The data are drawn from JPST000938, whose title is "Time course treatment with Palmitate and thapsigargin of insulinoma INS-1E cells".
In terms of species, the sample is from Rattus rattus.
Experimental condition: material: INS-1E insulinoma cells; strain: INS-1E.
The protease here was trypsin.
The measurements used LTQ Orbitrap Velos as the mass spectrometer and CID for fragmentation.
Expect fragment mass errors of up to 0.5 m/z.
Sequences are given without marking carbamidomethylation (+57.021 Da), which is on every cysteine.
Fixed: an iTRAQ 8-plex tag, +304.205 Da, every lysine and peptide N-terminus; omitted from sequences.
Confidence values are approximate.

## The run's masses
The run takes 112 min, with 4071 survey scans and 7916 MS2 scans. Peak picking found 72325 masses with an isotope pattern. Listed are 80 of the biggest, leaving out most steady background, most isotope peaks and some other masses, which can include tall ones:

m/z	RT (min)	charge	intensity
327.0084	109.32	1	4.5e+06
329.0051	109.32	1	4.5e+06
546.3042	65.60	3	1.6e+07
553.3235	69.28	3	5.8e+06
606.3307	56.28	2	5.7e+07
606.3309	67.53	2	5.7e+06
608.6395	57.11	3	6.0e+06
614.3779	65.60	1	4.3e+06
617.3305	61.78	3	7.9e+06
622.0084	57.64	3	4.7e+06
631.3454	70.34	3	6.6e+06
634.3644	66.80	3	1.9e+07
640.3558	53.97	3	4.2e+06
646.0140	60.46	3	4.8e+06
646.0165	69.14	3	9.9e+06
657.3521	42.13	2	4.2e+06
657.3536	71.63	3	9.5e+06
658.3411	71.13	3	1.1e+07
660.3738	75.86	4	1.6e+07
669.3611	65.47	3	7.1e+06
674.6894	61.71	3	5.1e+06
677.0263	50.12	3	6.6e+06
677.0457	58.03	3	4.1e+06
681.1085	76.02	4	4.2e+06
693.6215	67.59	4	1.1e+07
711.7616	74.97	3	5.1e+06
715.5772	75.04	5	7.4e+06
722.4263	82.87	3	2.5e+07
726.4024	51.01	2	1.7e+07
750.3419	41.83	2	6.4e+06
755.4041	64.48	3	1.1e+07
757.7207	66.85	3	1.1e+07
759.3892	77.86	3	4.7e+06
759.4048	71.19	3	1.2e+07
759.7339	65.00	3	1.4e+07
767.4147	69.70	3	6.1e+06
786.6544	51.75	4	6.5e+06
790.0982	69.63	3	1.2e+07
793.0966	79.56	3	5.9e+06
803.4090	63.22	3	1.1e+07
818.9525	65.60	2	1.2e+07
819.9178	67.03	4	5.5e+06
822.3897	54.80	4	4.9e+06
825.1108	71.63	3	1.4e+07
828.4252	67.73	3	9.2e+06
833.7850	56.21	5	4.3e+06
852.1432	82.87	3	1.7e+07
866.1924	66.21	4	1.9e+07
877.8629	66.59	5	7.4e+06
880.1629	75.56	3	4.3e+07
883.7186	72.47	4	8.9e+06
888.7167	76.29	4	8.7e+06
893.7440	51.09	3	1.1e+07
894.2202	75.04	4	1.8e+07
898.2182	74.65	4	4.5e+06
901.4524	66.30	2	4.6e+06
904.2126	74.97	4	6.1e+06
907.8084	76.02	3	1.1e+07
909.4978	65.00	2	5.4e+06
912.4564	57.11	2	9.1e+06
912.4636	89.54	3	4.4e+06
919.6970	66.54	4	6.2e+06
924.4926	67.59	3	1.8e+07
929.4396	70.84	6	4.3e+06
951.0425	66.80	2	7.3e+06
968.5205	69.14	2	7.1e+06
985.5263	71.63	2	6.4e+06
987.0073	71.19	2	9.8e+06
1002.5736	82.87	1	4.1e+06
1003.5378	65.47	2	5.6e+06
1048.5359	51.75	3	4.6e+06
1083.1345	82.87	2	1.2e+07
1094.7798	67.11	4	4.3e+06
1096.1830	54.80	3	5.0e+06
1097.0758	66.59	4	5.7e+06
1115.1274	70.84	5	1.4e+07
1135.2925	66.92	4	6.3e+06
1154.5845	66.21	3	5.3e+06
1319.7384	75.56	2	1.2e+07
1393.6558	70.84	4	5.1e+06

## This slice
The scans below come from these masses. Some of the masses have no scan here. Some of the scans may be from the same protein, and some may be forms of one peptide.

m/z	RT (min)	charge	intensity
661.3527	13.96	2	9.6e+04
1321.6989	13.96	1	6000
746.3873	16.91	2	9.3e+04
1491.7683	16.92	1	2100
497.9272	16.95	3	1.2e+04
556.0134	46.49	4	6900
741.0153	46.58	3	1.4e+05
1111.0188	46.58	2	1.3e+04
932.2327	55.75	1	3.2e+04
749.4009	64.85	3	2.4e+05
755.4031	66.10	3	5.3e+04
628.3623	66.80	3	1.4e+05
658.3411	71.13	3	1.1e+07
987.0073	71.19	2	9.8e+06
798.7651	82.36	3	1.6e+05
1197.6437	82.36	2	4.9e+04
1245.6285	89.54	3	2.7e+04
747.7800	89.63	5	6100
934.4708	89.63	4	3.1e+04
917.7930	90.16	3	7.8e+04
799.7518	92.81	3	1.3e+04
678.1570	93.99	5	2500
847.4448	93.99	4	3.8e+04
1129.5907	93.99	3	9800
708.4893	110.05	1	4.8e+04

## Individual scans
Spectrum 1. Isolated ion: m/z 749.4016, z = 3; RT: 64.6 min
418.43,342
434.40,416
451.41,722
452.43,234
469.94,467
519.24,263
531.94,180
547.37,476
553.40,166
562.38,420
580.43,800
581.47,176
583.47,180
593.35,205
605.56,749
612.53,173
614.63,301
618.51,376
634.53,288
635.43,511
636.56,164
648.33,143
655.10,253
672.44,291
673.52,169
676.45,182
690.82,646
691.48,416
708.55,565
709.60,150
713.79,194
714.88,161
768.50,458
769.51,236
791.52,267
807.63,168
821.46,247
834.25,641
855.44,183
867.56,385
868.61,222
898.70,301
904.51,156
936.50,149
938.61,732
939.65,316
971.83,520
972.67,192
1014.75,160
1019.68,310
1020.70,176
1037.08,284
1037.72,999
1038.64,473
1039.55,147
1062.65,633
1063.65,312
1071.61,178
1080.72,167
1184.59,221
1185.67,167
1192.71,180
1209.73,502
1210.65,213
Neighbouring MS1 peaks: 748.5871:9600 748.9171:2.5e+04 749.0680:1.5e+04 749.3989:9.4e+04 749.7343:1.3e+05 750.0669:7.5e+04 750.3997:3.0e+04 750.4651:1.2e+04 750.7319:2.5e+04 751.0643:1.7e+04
Fragment assignments:
451.41 y1
580.43 y2
708.55 y3
821.46 y4
936.50 y5
1062.65 y7
531.94 y7++
1209.73 y8
605.56 y8++
655.10 y9++
690.82 y10++
583.47 b2
768.50 b4
867.56 b5
938.61 b6
1037.72 b7
1184.59 b8
713.79 b11++
834.25 b13++
898.70 b14++
1192.71 y8-NH3
612.53 b9-H2O++ or a3
452.43 y1 isotope
581.47 y2 isotope
709.60 y3 isotope
769.51 b4 isotope
868.61 b5 isotope
939.65 b6 isotope
1038.64 b7 isotope
1063.65 y7 isotope
1185.67 b8 isotope
1210.65 y8 isotope
Top candidate: YDGQVAVFGS(-h2o)DLQEK
Probability: 70%
Lower-ranked matches: YDGQVAVFGSD(-h2o)LQEK (15%)
Too few site-determining ions to place the modification firmly.
From: Ubiquitin-like modifier-activating enzyme 1 (Uba1, Q5U300, Rattus norvegicus)

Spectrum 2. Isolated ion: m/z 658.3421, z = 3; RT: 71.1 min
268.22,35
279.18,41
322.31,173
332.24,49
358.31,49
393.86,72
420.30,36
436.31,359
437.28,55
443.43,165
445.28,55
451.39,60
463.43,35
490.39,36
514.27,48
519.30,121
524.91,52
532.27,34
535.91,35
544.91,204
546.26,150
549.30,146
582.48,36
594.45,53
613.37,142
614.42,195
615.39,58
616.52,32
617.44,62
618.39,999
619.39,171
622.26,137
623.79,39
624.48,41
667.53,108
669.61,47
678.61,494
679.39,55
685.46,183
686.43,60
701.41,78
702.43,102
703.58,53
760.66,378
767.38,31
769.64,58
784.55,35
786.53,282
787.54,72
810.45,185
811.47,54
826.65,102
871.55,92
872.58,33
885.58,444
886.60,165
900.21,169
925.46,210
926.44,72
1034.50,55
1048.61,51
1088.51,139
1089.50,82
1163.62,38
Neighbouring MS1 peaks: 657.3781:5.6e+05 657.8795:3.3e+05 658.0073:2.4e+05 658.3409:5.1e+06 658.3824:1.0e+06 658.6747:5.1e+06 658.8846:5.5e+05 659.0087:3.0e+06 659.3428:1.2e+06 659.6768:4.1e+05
Fragment assignments:
322.31 y2
436.31 y3
549.30 y4
810.45 y6
925.46 y7
463.43 y7++
1088.51 y8
544.91 y8++
594.45 y9++
678.61 y11++
420.30 b1
519.30 b2
618.39 b3
786.53 b5
885.58 b6
443.43 b6++
1048.61 b7
524.91 b7++
1163.62 b8
582.48 b8++
826.65 b12++
900.21 b13++
760.66 b11-H2O++
437.28 y3 isotope
619.39 b3 isotope
787.54 b5 isotope
811.47 y6 isotope
886.60 b6 isotope
926.44 y7 isotope
1089.50 y8 isotope
Top candidate: DVVPAVYDCTLNFR
Probability: 99%
From: 1-acyl-sn-glycerol-3-phosphate acyltransferase delta (Agpat4, Q924S1, Rattus norvegicus)

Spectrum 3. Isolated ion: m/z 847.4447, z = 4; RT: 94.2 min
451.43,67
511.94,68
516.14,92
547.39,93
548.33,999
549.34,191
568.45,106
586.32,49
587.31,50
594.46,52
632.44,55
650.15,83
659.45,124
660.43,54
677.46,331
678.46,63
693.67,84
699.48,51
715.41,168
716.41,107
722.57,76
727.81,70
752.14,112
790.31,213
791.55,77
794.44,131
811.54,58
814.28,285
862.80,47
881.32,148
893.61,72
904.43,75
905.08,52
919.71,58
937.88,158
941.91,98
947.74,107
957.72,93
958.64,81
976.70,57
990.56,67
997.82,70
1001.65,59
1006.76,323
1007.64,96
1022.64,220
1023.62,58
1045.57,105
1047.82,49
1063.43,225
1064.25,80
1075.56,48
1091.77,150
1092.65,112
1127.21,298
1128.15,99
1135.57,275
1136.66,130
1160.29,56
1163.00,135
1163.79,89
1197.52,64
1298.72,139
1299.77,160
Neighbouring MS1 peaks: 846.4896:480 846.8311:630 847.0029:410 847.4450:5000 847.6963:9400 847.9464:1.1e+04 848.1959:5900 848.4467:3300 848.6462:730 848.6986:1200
Fragment assignments:
451.43 y1
548.33 y2
677.46 y3
976.70 y6
881.32 y14++
937.88 y15++
1001.65 y16++
794.44 b4
893.61 b5
1022.64 b6
1135.57 b7
1298.72 b8
941.91 b13++
1006.76 b14++
1091.77 b16++
1127.21 b17++
659.45 y3-H2O
549.34 y2 isotope
678.46 y3 isotope
1023.62 b6 isotope
1136.66 b7 isotope
Top candidate: CESLVEIYSQLQQEIGAASGELEPK
Probability: 99%
From: Signal transducer and activator of transcription (Stat6, A0ABK0M257, Rattus norvegicus)

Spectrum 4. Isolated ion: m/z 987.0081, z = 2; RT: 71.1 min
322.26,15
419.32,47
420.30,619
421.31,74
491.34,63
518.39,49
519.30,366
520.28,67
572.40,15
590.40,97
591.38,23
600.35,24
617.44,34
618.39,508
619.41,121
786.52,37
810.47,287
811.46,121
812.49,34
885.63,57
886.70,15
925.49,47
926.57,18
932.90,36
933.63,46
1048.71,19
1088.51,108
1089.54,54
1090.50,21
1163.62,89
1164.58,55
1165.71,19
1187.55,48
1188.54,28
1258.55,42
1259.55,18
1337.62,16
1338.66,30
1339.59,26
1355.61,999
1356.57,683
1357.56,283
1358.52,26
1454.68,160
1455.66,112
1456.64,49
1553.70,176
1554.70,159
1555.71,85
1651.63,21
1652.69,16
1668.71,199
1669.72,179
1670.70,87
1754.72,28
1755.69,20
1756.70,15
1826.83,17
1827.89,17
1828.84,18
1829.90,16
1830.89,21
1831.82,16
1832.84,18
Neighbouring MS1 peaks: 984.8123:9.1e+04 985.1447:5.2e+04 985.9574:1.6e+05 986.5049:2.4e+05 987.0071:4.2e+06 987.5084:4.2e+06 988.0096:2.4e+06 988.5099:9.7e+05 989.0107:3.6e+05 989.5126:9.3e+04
Same neutral mass as scan 2, at another charge and at about the same time. Shared peaks include scan 2's b3, b5, b6, b8, y2, y6, y7 and y8.
Fragment assignments:
322.26 y2
810.47 y6
925.49 y7
1088.51 y8
1187.55 y9
1258.55 y10
1355.61 y11
1454.68 y12
1553.70 y13
420.30 b1
519.30 b2
618.39 b3
786.52 b5
885.63 b6
1163.62 b8
419.32 y3-NH3
1337.62 y11-H2O
1338.66 y11-NH3
600.35 b3-H2O
491.34 a2
590.40 a3
421.31 b1 isotope
520.28 b2 isotope
619.41 b3 isotope
811.46 y6 isotope
886.70 b6 isotope
926.57 y7 isotope
1089.54 y8 isotope
1164.58 b8 isotope
1188.54 y9 isotope
1259.55 y10 isotope
1339.59 y11-NH3 isotope
1356.57 y11 isotope
1455.66 y12 isotope
1554.70 y13 isotope
Top candidate: DVVPAVYDCTLNFR
Probability: 99%
From: 1-acyl-sn-glycerol-3-phosphate acyltransferase delta (Agpat4, Q924S1, Rattus norvegicus)

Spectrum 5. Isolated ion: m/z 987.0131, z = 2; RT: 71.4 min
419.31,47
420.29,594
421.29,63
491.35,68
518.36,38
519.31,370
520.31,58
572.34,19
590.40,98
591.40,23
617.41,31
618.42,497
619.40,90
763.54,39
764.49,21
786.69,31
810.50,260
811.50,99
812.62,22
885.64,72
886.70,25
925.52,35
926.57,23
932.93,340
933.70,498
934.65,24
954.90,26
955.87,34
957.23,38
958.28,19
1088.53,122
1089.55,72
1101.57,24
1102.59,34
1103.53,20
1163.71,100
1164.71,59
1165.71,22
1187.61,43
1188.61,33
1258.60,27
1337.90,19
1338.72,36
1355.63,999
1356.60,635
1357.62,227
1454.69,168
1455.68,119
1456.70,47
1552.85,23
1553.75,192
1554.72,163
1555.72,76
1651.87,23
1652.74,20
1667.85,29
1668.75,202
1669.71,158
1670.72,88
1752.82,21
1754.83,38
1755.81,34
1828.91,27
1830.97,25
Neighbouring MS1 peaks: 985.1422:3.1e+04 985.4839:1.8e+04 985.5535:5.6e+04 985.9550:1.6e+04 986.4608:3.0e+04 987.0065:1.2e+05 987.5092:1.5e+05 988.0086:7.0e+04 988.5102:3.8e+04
Same neutral mass as scan 2, in a different charge state and at about the same time. The peaks in common include that scan's b1, b2, b3, b6, b8, y6, y7 and y8.
Fragment assignments:
810.50 y6
925.52 y7
1088.53 y8
1187.61 y9
1258.60 y10
1355.63 y11
1454.69 y12
1553.75 y13
420.29 b1
519.31 b2
618.42 b3
885.64 b6
1163.71 b8
1651.87 b12
419.31 y3-NH3
1338.72 y11-NH3
491.35 a2
590.40 a3
421.29 b1 isotope
520.31 b2 isotope
619.40 b3 isotope
811.50 y6 isotope
886.70 b6 isotope
926.57 y7 isotope
1089.55 y8 isotope
1164.71 b8 isotope
1188.61 y9 isotope
1356.60 y11 isotope
1455.68 y12 isotope
1554.72 y13 isotope
1652.74 b12 isotope
Top candidate: DVVPAVYDCTLNFR
Probability: 90%
From: 1-acyl-sn-glycerol-3-phosphate acyltransferase delta (Agpat4, Q924S1, Rattus norvegicus)

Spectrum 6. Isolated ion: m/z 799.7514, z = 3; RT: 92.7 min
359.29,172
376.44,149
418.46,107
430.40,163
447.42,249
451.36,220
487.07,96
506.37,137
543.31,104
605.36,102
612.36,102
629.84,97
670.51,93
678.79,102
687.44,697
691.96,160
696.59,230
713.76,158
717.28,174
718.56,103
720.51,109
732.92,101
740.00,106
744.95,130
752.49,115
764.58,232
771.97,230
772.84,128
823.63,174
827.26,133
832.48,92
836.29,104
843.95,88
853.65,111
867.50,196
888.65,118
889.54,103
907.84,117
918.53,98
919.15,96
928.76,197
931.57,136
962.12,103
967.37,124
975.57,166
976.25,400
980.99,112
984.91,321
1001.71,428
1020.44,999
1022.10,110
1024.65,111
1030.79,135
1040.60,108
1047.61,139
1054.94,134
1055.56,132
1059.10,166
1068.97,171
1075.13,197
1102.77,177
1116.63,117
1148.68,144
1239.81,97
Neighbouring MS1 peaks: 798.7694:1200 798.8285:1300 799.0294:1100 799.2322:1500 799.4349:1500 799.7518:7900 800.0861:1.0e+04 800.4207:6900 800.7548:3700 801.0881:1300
Fragment assignments:
359.29 y3
430.40 y4
976.25 y17++
376.44 b1
447.42 b2
888.65 b6
1001.71 b7
1148.68 b8
827.26 b12++
984.91 b15++
1020.44 b16++
1068.97 b17++
Top candidate: AAAPCIIFFDELDSLAPSR
Probability: 99%
From: Peroxisomal ATPase PEX6 (Pex6, P54777, Rattus norvegicus)

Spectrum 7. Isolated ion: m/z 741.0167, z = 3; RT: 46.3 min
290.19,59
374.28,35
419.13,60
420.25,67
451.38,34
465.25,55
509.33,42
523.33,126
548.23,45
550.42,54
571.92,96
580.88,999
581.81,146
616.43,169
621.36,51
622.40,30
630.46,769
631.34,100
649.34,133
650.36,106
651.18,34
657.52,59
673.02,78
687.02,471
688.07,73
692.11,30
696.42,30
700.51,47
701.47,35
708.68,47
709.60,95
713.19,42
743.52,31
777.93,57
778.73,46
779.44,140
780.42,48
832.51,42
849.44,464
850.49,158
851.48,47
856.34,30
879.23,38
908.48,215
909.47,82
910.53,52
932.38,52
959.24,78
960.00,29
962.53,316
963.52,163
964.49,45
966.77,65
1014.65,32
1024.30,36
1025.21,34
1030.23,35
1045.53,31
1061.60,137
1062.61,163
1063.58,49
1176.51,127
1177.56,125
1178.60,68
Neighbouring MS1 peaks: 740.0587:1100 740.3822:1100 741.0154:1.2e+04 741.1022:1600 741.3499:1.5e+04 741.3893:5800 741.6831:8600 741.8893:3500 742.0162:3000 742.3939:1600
Fragment assignments:
290.19 y2
548.23 y4
649.34 y5
849.44 y7
962.53 y8
1061.60 y9
1176.51 y10
657.52 y11++
465.25 b1
779.44 b4
908.48 b5
1045.53 b6
523.33 b6++
580.88 b7++
630.46 b8++
687.02 b9++
743.52 b10++
571.92 b7-H2O++
780.42 b4 isotope
909.47 b5 isotope
963.52 y8 isotope
Top candidate: CGQEEHDVLLSTEEDR
Probability: 99%
From: Testin (Tes, Q2LAP6, Rattus norvegicus)

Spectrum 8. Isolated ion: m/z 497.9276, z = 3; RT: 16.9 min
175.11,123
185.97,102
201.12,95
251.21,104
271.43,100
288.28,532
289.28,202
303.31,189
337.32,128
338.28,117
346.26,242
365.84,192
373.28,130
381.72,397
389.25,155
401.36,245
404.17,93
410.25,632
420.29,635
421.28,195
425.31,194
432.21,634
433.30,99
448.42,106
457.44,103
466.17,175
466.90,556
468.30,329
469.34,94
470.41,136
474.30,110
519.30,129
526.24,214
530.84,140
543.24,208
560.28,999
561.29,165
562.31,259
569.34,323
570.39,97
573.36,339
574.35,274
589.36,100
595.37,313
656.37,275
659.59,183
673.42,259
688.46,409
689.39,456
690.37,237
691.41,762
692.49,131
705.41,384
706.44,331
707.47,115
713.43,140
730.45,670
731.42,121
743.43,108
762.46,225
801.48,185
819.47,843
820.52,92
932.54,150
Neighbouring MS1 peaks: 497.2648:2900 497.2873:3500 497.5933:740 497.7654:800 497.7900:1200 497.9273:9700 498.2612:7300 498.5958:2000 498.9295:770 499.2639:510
Fragment assignments:
175.11 y1
303.31 y2
432.21 y3
560.28 y4
337.32 y5++
730.45 y6
365.84 y6++
801.48 y7
420.29 b1
562.31 b3
691.41 b4
762.46 b5
381.72 b5++
819.47 b6
410.25 b6++
932.54 b7
466.90 b7++
530.84 b8++
595.37 b9++
659.59 b10++
656.37 y5-NH3
713.43 y6-NH3
401.36 y7++ or b6-H2O++
673.42 y5 or b4-H2O
421.28 b1 isotope
433.30 y3 isotope
561.29 y4 isotope
692.49 b4 isotope
731.42 y6 isotope
820.52 b6 isotope
Top candidate: DAAEAGLQEQR
Probability: 99%
From: RNA helicase (Dhx58, D3ZD46, Rattus norvegicus)

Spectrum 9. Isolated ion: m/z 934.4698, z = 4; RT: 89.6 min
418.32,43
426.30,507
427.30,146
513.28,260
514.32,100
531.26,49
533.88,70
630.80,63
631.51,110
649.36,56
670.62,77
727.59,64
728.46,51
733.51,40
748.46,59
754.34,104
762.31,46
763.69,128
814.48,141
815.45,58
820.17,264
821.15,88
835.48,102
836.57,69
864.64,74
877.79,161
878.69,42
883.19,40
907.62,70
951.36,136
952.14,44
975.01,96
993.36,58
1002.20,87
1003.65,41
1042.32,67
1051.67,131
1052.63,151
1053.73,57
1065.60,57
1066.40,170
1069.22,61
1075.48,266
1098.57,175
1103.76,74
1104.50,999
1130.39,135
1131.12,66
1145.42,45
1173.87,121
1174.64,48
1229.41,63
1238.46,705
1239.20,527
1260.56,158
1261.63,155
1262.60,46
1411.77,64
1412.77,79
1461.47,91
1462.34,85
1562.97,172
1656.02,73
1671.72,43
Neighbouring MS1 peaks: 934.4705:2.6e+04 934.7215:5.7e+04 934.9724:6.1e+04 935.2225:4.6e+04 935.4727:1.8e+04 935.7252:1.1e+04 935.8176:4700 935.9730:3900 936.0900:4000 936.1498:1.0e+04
Fragment assignments:
426.30 y4
513.28 y5
814.48 y8
1260.56 y12
630.80 y12++
418.32 b1
531.26 b2
533.88 b7++
670.62 b10++
763.69 b12++
820.17 b13++
877.79 b14++
951.36 b15++
1065.60 b17++
1130.39 b18++
1173.87 b19++
1238.46 b20++
1411.77 b23++
1461.47 b24++
864.64 b5-H2O
427.30 y4 isotope
514.32 y5 isotope
815.45 y8 isotope
1261.63 y12 isotope
Top candidate: ILHTLLASGEDALDFTQESEPSYVSDVSPPGR
Probability: 99%
From: Nuclear pore complex protein Nup93 (Nup93, Q66HC5, Rattus norvegicus)

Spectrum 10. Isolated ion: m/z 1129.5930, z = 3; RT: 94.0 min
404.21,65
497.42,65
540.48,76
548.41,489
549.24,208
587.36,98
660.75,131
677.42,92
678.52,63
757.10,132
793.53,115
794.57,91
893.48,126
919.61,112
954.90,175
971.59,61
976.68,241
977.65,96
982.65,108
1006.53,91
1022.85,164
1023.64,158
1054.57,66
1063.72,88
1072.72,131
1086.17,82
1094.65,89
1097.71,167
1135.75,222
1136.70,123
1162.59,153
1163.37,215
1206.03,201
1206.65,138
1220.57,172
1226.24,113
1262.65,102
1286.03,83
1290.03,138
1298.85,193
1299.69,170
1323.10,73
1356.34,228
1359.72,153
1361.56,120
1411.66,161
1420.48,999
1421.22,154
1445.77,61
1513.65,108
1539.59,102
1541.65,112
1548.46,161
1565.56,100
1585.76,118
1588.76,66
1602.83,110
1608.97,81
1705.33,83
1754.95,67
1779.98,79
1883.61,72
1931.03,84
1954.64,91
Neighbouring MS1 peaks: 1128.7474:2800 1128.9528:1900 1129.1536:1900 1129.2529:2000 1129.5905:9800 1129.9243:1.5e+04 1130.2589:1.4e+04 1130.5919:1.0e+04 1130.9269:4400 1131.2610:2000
Same neutral mass as scan 3, at another charge and at about the same time. Shared peaks include scan 3's b5, b6, b7, b8, b14++, y2, y3 and y6.
Fragment assignments:
548.41 y2
677.42 y3
919.61 y5
976.68 y6
1063.72 y7
1262.65 y10
893.48 b5
1022.85 b6
1135.75 b7
1298.85 b8
1754.95 b12
1006.53 b14++
1162.59 b18++
1420.48 b23++
1608.97 b11-H2O
1206.03 y9 or b19++
549.24 y2 isotope
977.65 y6 isotope
1136.70 b7 isotope
1299.69 b8 isotope
Top candidate: CESLVEIYSQLQQEIGAASGELEPK
Probability: 99%
From: Signal transducer and activator of transcription (Stat6, A0ABK0M257, Rattus norvegicus)

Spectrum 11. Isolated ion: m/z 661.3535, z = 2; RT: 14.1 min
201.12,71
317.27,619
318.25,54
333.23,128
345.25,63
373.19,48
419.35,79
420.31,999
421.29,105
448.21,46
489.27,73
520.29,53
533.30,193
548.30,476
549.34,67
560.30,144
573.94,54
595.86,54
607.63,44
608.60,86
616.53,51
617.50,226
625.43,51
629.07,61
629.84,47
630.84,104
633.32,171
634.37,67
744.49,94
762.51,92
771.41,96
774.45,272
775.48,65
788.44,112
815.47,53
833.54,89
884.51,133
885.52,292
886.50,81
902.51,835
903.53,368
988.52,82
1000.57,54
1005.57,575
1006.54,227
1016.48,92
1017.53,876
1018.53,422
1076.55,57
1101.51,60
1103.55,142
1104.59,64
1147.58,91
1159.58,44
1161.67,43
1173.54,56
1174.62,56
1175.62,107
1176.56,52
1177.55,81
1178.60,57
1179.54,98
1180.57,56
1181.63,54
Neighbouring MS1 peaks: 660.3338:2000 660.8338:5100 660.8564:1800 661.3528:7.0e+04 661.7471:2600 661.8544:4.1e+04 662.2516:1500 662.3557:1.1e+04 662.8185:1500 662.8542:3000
Fragment assignments:
317.27 y3
489.27 y5
560.30 y6
774.45 y8
902.51 y9
420.31 b1
548.30 b2
762.51 b4
833.54 b5
1005.57 b7
1076.55 b8
1147.58 b9
884.51 y9-H2O
885.52 y9-NH3
744.49 b4-H2O
815.47 b5-H2O
988.52 b7-NH3
520.29 a2
633.32 a3
421.29 b1 isotope
549.34 b2 isotope
775.48 y8 isotope
886.50 y9-NH3 isotope
903.53 y9 isotope
1006.54 b7 isotope
Top candidate: DQITAGN(deam)AAR
Probability: 99%
From: Bifunctional phosphoribosylaminoimidazole carboxylase/phosphoribosylaminoimidazole succinocarboxamide synthetase (Paics, P51583, Rattus norvegicus)

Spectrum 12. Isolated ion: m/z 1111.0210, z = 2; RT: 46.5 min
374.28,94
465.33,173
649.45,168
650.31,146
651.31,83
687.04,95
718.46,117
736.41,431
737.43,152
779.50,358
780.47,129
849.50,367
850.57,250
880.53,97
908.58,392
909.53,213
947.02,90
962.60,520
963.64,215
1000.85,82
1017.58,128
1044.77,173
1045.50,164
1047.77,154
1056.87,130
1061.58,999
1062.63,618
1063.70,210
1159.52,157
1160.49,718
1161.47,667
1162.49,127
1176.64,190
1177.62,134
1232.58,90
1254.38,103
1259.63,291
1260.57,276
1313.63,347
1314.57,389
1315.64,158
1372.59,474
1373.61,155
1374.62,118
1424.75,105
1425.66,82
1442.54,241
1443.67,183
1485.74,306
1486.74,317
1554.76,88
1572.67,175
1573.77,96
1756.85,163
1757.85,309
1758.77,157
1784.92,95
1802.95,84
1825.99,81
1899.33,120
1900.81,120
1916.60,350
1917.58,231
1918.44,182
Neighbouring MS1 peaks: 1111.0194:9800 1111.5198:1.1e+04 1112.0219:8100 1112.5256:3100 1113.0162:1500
The same neutral mass as scan 7, at another charge and at about the same time. Recurring here: that scan's b5, b6, b9++, y5, y7, y8, y9 and y10.
Fragment assignments:
649.45 y5
736.41 y6
849.50 y7
962.60 y8
1061.58 y9
1176.64 y10
1313.63 y11
1442.54 y12
1756.85 y15
465.33 b1
779.50 b4
908.58 b5
1045.50 b6
1160.49 b7
1259.63 b8
1372.59 b9
687.04 b9++
1485.74 b10
1572.67 b11
1802.95 b13
718.46 y6-H2O
1159.52 y10-NH3
1424.75 y12-H2O
1784.92 b13-H2O
880.53 a5
1017.58 a6
1554.76 b11-H2O or y13-NH3
737.43 y6 isotope
780.47 b4 isotope
850.57 y7 isotope
909.53 b5 isotope
963.64 y8 isotope
1062.63 y9 isotope
1177.62 y10 isotope
1260.57 b8 isotope
1373.61 b9 isotope
1425.66 y12-H2O isotope
1443.67 y12 isotope
1486.74 b10 isotope
1573.77 b11 isotope
Top candidate: CGQEEHDVLLSTEEDR
Probability: 99%
From: Testin (Tes, Q2LAP6, Rattus norvegicus)

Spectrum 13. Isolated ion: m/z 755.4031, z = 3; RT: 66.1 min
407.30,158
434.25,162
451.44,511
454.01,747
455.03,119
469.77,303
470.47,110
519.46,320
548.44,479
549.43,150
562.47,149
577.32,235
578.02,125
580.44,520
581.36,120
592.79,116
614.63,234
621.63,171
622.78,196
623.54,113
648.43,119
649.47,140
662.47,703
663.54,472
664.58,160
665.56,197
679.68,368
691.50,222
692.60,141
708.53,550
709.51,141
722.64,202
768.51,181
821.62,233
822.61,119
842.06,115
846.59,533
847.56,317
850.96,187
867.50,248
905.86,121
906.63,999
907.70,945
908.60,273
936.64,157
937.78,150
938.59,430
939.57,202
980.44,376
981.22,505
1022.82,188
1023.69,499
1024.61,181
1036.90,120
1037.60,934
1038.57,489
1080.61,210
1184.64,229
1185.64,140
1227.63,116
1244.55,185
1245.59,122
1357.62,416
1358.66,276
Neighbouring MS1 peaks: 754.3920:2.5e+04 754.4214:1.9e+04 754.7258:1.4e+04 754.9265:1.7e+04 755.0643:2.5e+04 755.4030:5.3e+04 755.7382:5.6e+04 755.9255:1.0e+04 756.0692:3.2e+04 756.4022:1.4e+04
Fragment assignments:
451.44 y1
580.44 y2
708.53 y3
821.62 y4
936.64 y5
1023.69 y6
1080.61 y7
1227.63 y8
614.63 y8++
768.51 b4
867.50 b5
938.59 b6
1037.60 b7
519.46 b7++
1184.64 b8
592.79 b8++
621.63 b9++
722.64 b11++
562.47 y2-H2O
691.50 y3-NH3
581.36 y2 isotope
709.51 y3 isotope
822.61 y4 isotope
939.57 b6 isotope
1024.61 y6 isotope
1038.57 b7 isotope
1185.64 b8 isotope
Top candidate: YDGQVAVFGSDLQEK
Probability: 99%
From: Ubiquitin-like modifier-activating enzyme 1 (Uba1, Q5U300, Rattus norvegicus)

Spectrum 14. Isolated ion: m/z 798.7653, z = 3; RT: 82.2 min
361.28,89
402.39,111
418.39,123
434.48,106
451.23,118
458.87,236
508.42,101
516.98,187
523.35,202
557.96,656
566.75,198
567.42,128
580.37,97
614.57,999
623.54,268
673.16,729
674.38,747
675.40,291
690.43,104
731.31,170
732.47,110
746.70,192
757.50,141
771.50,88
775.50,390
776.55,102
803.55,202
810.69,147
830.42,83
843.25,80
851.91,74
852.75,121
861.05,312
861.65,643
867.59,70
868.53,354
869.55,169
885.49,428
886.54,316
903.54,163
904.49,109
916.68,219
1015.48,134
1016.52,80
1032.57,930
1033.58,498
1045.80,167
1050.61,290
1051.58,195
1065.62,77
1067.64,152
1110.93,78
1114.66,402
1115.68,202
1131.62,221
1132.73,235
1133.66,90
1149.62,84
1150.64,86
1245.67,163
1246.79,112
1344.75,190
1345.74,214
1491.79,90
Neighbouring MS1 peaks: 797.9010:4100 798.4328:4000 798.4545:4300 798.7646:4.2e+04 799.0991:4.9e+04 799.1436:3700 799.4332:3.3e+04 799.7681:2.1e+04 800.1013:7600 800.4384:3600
Fragment assignments:
361.28 y3
674.38 y6
775.50 y7
903.54 y8
1050.61 y9
1149.62 y10
434.48 b1
690.43 b3
803.55 b4
916.68 b5
1045.80 b6
1132.73 b7
1344.75 b9
673.16 b9++
1491.79 b10
746.70 b10++
810.69 b11++
861.05 b12++
1110.93 b17++
757.50 y7-H2O
885.49 y8-H2O
516.98 y9-H2O++
1131.62 y10-H2O
1114.66 b7-H2O
851.91 b12-H2O++
1245.67 b8 or y11-NH3
776.55 y7 isotope
904.49 y8 isotope
1051.58 y9 isotope
1133.66 b7 isotope
Top candidate: EQQLLESLVFQTPTDVSR
Probability: 99%
From: non-specific serine/threonine protein kinase (Braf, A0A8I6ATH0, Rattus norvegicus)

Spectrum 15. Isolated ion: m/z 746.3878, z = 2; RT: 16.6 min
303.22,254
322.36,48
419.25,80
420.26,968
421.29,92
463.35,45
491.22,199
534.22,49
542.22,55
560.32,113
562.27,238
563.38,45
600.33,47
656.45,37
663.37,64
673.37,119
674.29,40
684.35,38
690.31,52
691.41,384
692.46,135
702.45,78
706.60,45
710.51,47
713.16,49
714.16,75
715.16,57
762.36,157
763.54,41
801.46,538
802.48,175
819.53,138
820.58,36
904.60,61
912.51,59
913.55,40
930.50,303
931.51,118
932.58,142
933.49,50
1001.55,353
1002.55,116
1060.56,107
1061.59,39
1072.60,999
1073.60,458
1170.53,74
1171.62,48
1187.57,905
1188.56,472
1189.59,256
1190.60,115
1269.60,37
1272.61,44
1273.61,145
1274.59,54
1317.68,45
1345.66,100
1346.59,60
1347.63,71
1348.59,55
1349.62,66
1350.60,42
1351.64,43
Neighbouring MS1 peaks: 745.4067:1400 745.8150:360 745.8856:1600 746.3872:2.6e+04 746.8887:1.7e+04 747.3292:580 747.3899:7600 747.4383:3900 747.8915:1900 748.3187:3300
The same neutral mass as scan 8, at another charge and at about the same time. Shared peaks include that scan's b3, b4, b5, b6, b7, y2, y4 and y7.
Fragment assignments:
303.22 y2
560.32 y4
801.46 y7
930.50 y8
1001.55 y9
1072.60 y10
420.26 b1
491.22 b2
562.27 b3
691.41 b4
762.36 b5
819.53 b6
932.58 b7
1060.56 b8
1317.68 b10
542.22 y4-H2O
656.45 y5-NH3
912.51 y8-H2O
463.35 a2
663.37 a4
904.60 a7
673.37 y5 or b4-H2O
421.29 b1 isotope
563.38 b3 isotope
692.46 b4 isotope
763.54 b5 isotope
802.48 y7 isotope
820.58 b6 isotope
931.51 y8 isotope
933.49 b7 isotope
1002.55 y9 isotope
1061.59 b8 isotope
1073.60 y10 isotope
Top candidate: DAAEAGLQEQR
Probability: 99%
From: RNA helicase (Dhx58, D3ZD46, Rattus norvegicus)

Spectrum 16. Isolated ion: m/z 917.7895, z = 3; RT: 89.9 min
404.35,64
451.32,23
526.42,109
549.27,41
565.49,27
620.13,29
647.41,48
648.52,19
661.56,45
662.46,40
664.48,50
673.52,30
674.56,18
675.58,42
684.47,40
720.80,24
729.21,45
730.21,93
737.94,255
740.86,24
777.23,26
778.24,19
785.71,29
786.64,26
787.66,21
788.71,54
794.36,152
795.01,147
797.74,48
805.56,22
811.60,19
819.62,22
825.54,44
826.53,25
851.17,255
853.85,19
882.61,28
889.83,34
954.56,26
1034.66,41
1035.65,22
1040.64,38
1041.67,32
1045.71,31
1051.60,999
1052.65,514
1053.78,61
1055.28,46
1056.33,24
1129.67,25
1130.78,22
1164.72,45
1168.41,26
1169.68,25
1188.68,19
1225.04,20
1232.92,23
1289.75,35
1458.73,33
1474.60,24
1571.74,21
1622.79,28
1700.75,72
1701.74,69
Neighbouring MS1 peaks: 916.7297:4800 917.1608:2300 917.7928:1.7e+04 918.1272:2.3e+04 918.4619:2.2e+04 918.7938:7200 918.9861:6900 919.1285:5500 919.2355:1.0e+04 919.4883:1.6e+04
Fragment assignments:
647.41 y5
549.27 b2
825.54 b4
954.56 b5
737.94 b9++
1051.60 b6-H2O
526.42 b6-H2O++
684.47 a3
648.52 y5 isotope
826.53 b4 isotope
1052.65 b6-H2O isotope
Top candidate: MLYLEDYLEM(ox)IEQLPM(ox)DLR
Probability: 60%
From: Inhibitor of growth protein 3 (Ing3, Q498T3, Rattus norvegicus), if the peptide is right

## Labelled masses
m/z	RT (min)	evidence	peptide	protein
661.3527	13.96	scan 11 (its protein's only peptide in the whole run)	DQITAGN(deam)AAR	Paics (rests on one peptide)
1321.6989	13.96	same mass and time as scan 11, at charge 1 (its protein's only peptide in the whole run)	DQITAGN(deam)AAR	Paics (rests on one peptide)
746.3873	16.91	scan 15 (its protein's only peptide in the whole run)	DAAEAGLQEQR	Dhx58 (rests on one peptide)
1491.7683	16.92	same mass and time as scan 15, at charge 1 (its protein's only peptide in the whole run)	DAAEAGLQEQR	Dhx58 (rests on one peptide)
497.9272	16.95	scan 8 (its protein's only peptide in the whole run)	DAAEAGLQEQR	Dhx58 (rests on one peptide)
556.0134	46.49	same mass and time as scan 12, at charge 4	CGQEEHDVLLSTEEDR	Tes
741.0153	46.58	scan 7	CGQEEHDVLLSTEEDR	Tes
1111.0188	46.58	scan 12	CGQEEHDVLLSTEEDR	Tes
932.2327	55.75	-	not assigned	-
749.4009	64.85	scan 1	YDGQVAVFGS(-h2o)DLQEK (site uncertain)	Uba1
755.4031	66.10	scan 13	YDGQVAVFGSDLQEK	Uba1
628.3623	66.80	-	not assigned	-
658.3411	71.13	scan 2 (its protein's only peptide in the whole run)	DVVPAVYDCTLNFR	Agpat4 (rests on one peptide)
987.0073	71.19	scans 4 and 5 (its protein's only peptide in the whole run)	DVVPAVYDCTLNFR	Agpat4 (rests on one peptide)
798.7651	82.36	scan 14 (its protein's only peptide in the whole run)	EQQLLESLVFQTPTDVSR	Braf (rests on one peptide)
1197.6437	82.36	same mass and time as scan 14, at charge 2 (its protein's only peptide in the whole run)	EQQLLESLVFQTPTDVSR	Braf (rests on one peptide)
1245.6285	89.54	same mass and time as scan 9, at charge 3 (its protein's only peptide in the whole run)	ILHTLLASGEDALDFTQESEPSYVSDVSPPGR	Nup93 (rests on one peptide)
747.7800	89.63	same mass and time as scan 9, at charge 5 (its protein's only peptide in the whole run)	ILHTLLASGEDALDFTQESEPSYVSDVSPPGR	Nup93 (rests on one peptide)
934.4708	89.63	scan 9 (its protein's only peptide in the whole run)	ILHTLLASGEDALDFTQESEPSYVSDVSPPGR	Nup93 (rests on one peptide)
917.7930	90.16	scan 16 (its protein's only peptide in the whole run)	MLYLEDYLEM(ox)IEQLPM(ox)DLR (uncertain)	Ing3, if the peptide is right (rests on one peptide)
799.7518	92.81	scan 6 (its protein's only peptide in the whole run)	AAAPCIIFFDELDSLAPSR	Pex6 (rests on one peptide)
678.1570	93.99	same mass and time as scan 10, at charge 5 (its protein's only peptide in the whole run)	CESLVEIYSQLQQEIGAASGELEPK	Stat6 (rests on one peptide)
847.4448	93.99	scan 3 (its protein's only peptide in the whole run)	CESLVEIYSQLQQEIGAASGELEPK	Stat6 (rests on one peptide)
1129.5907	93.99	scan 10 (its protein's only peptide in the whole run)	CESLVEIYSQLQQEIGAASGELEPK	Stat6 (rests on one peptide)
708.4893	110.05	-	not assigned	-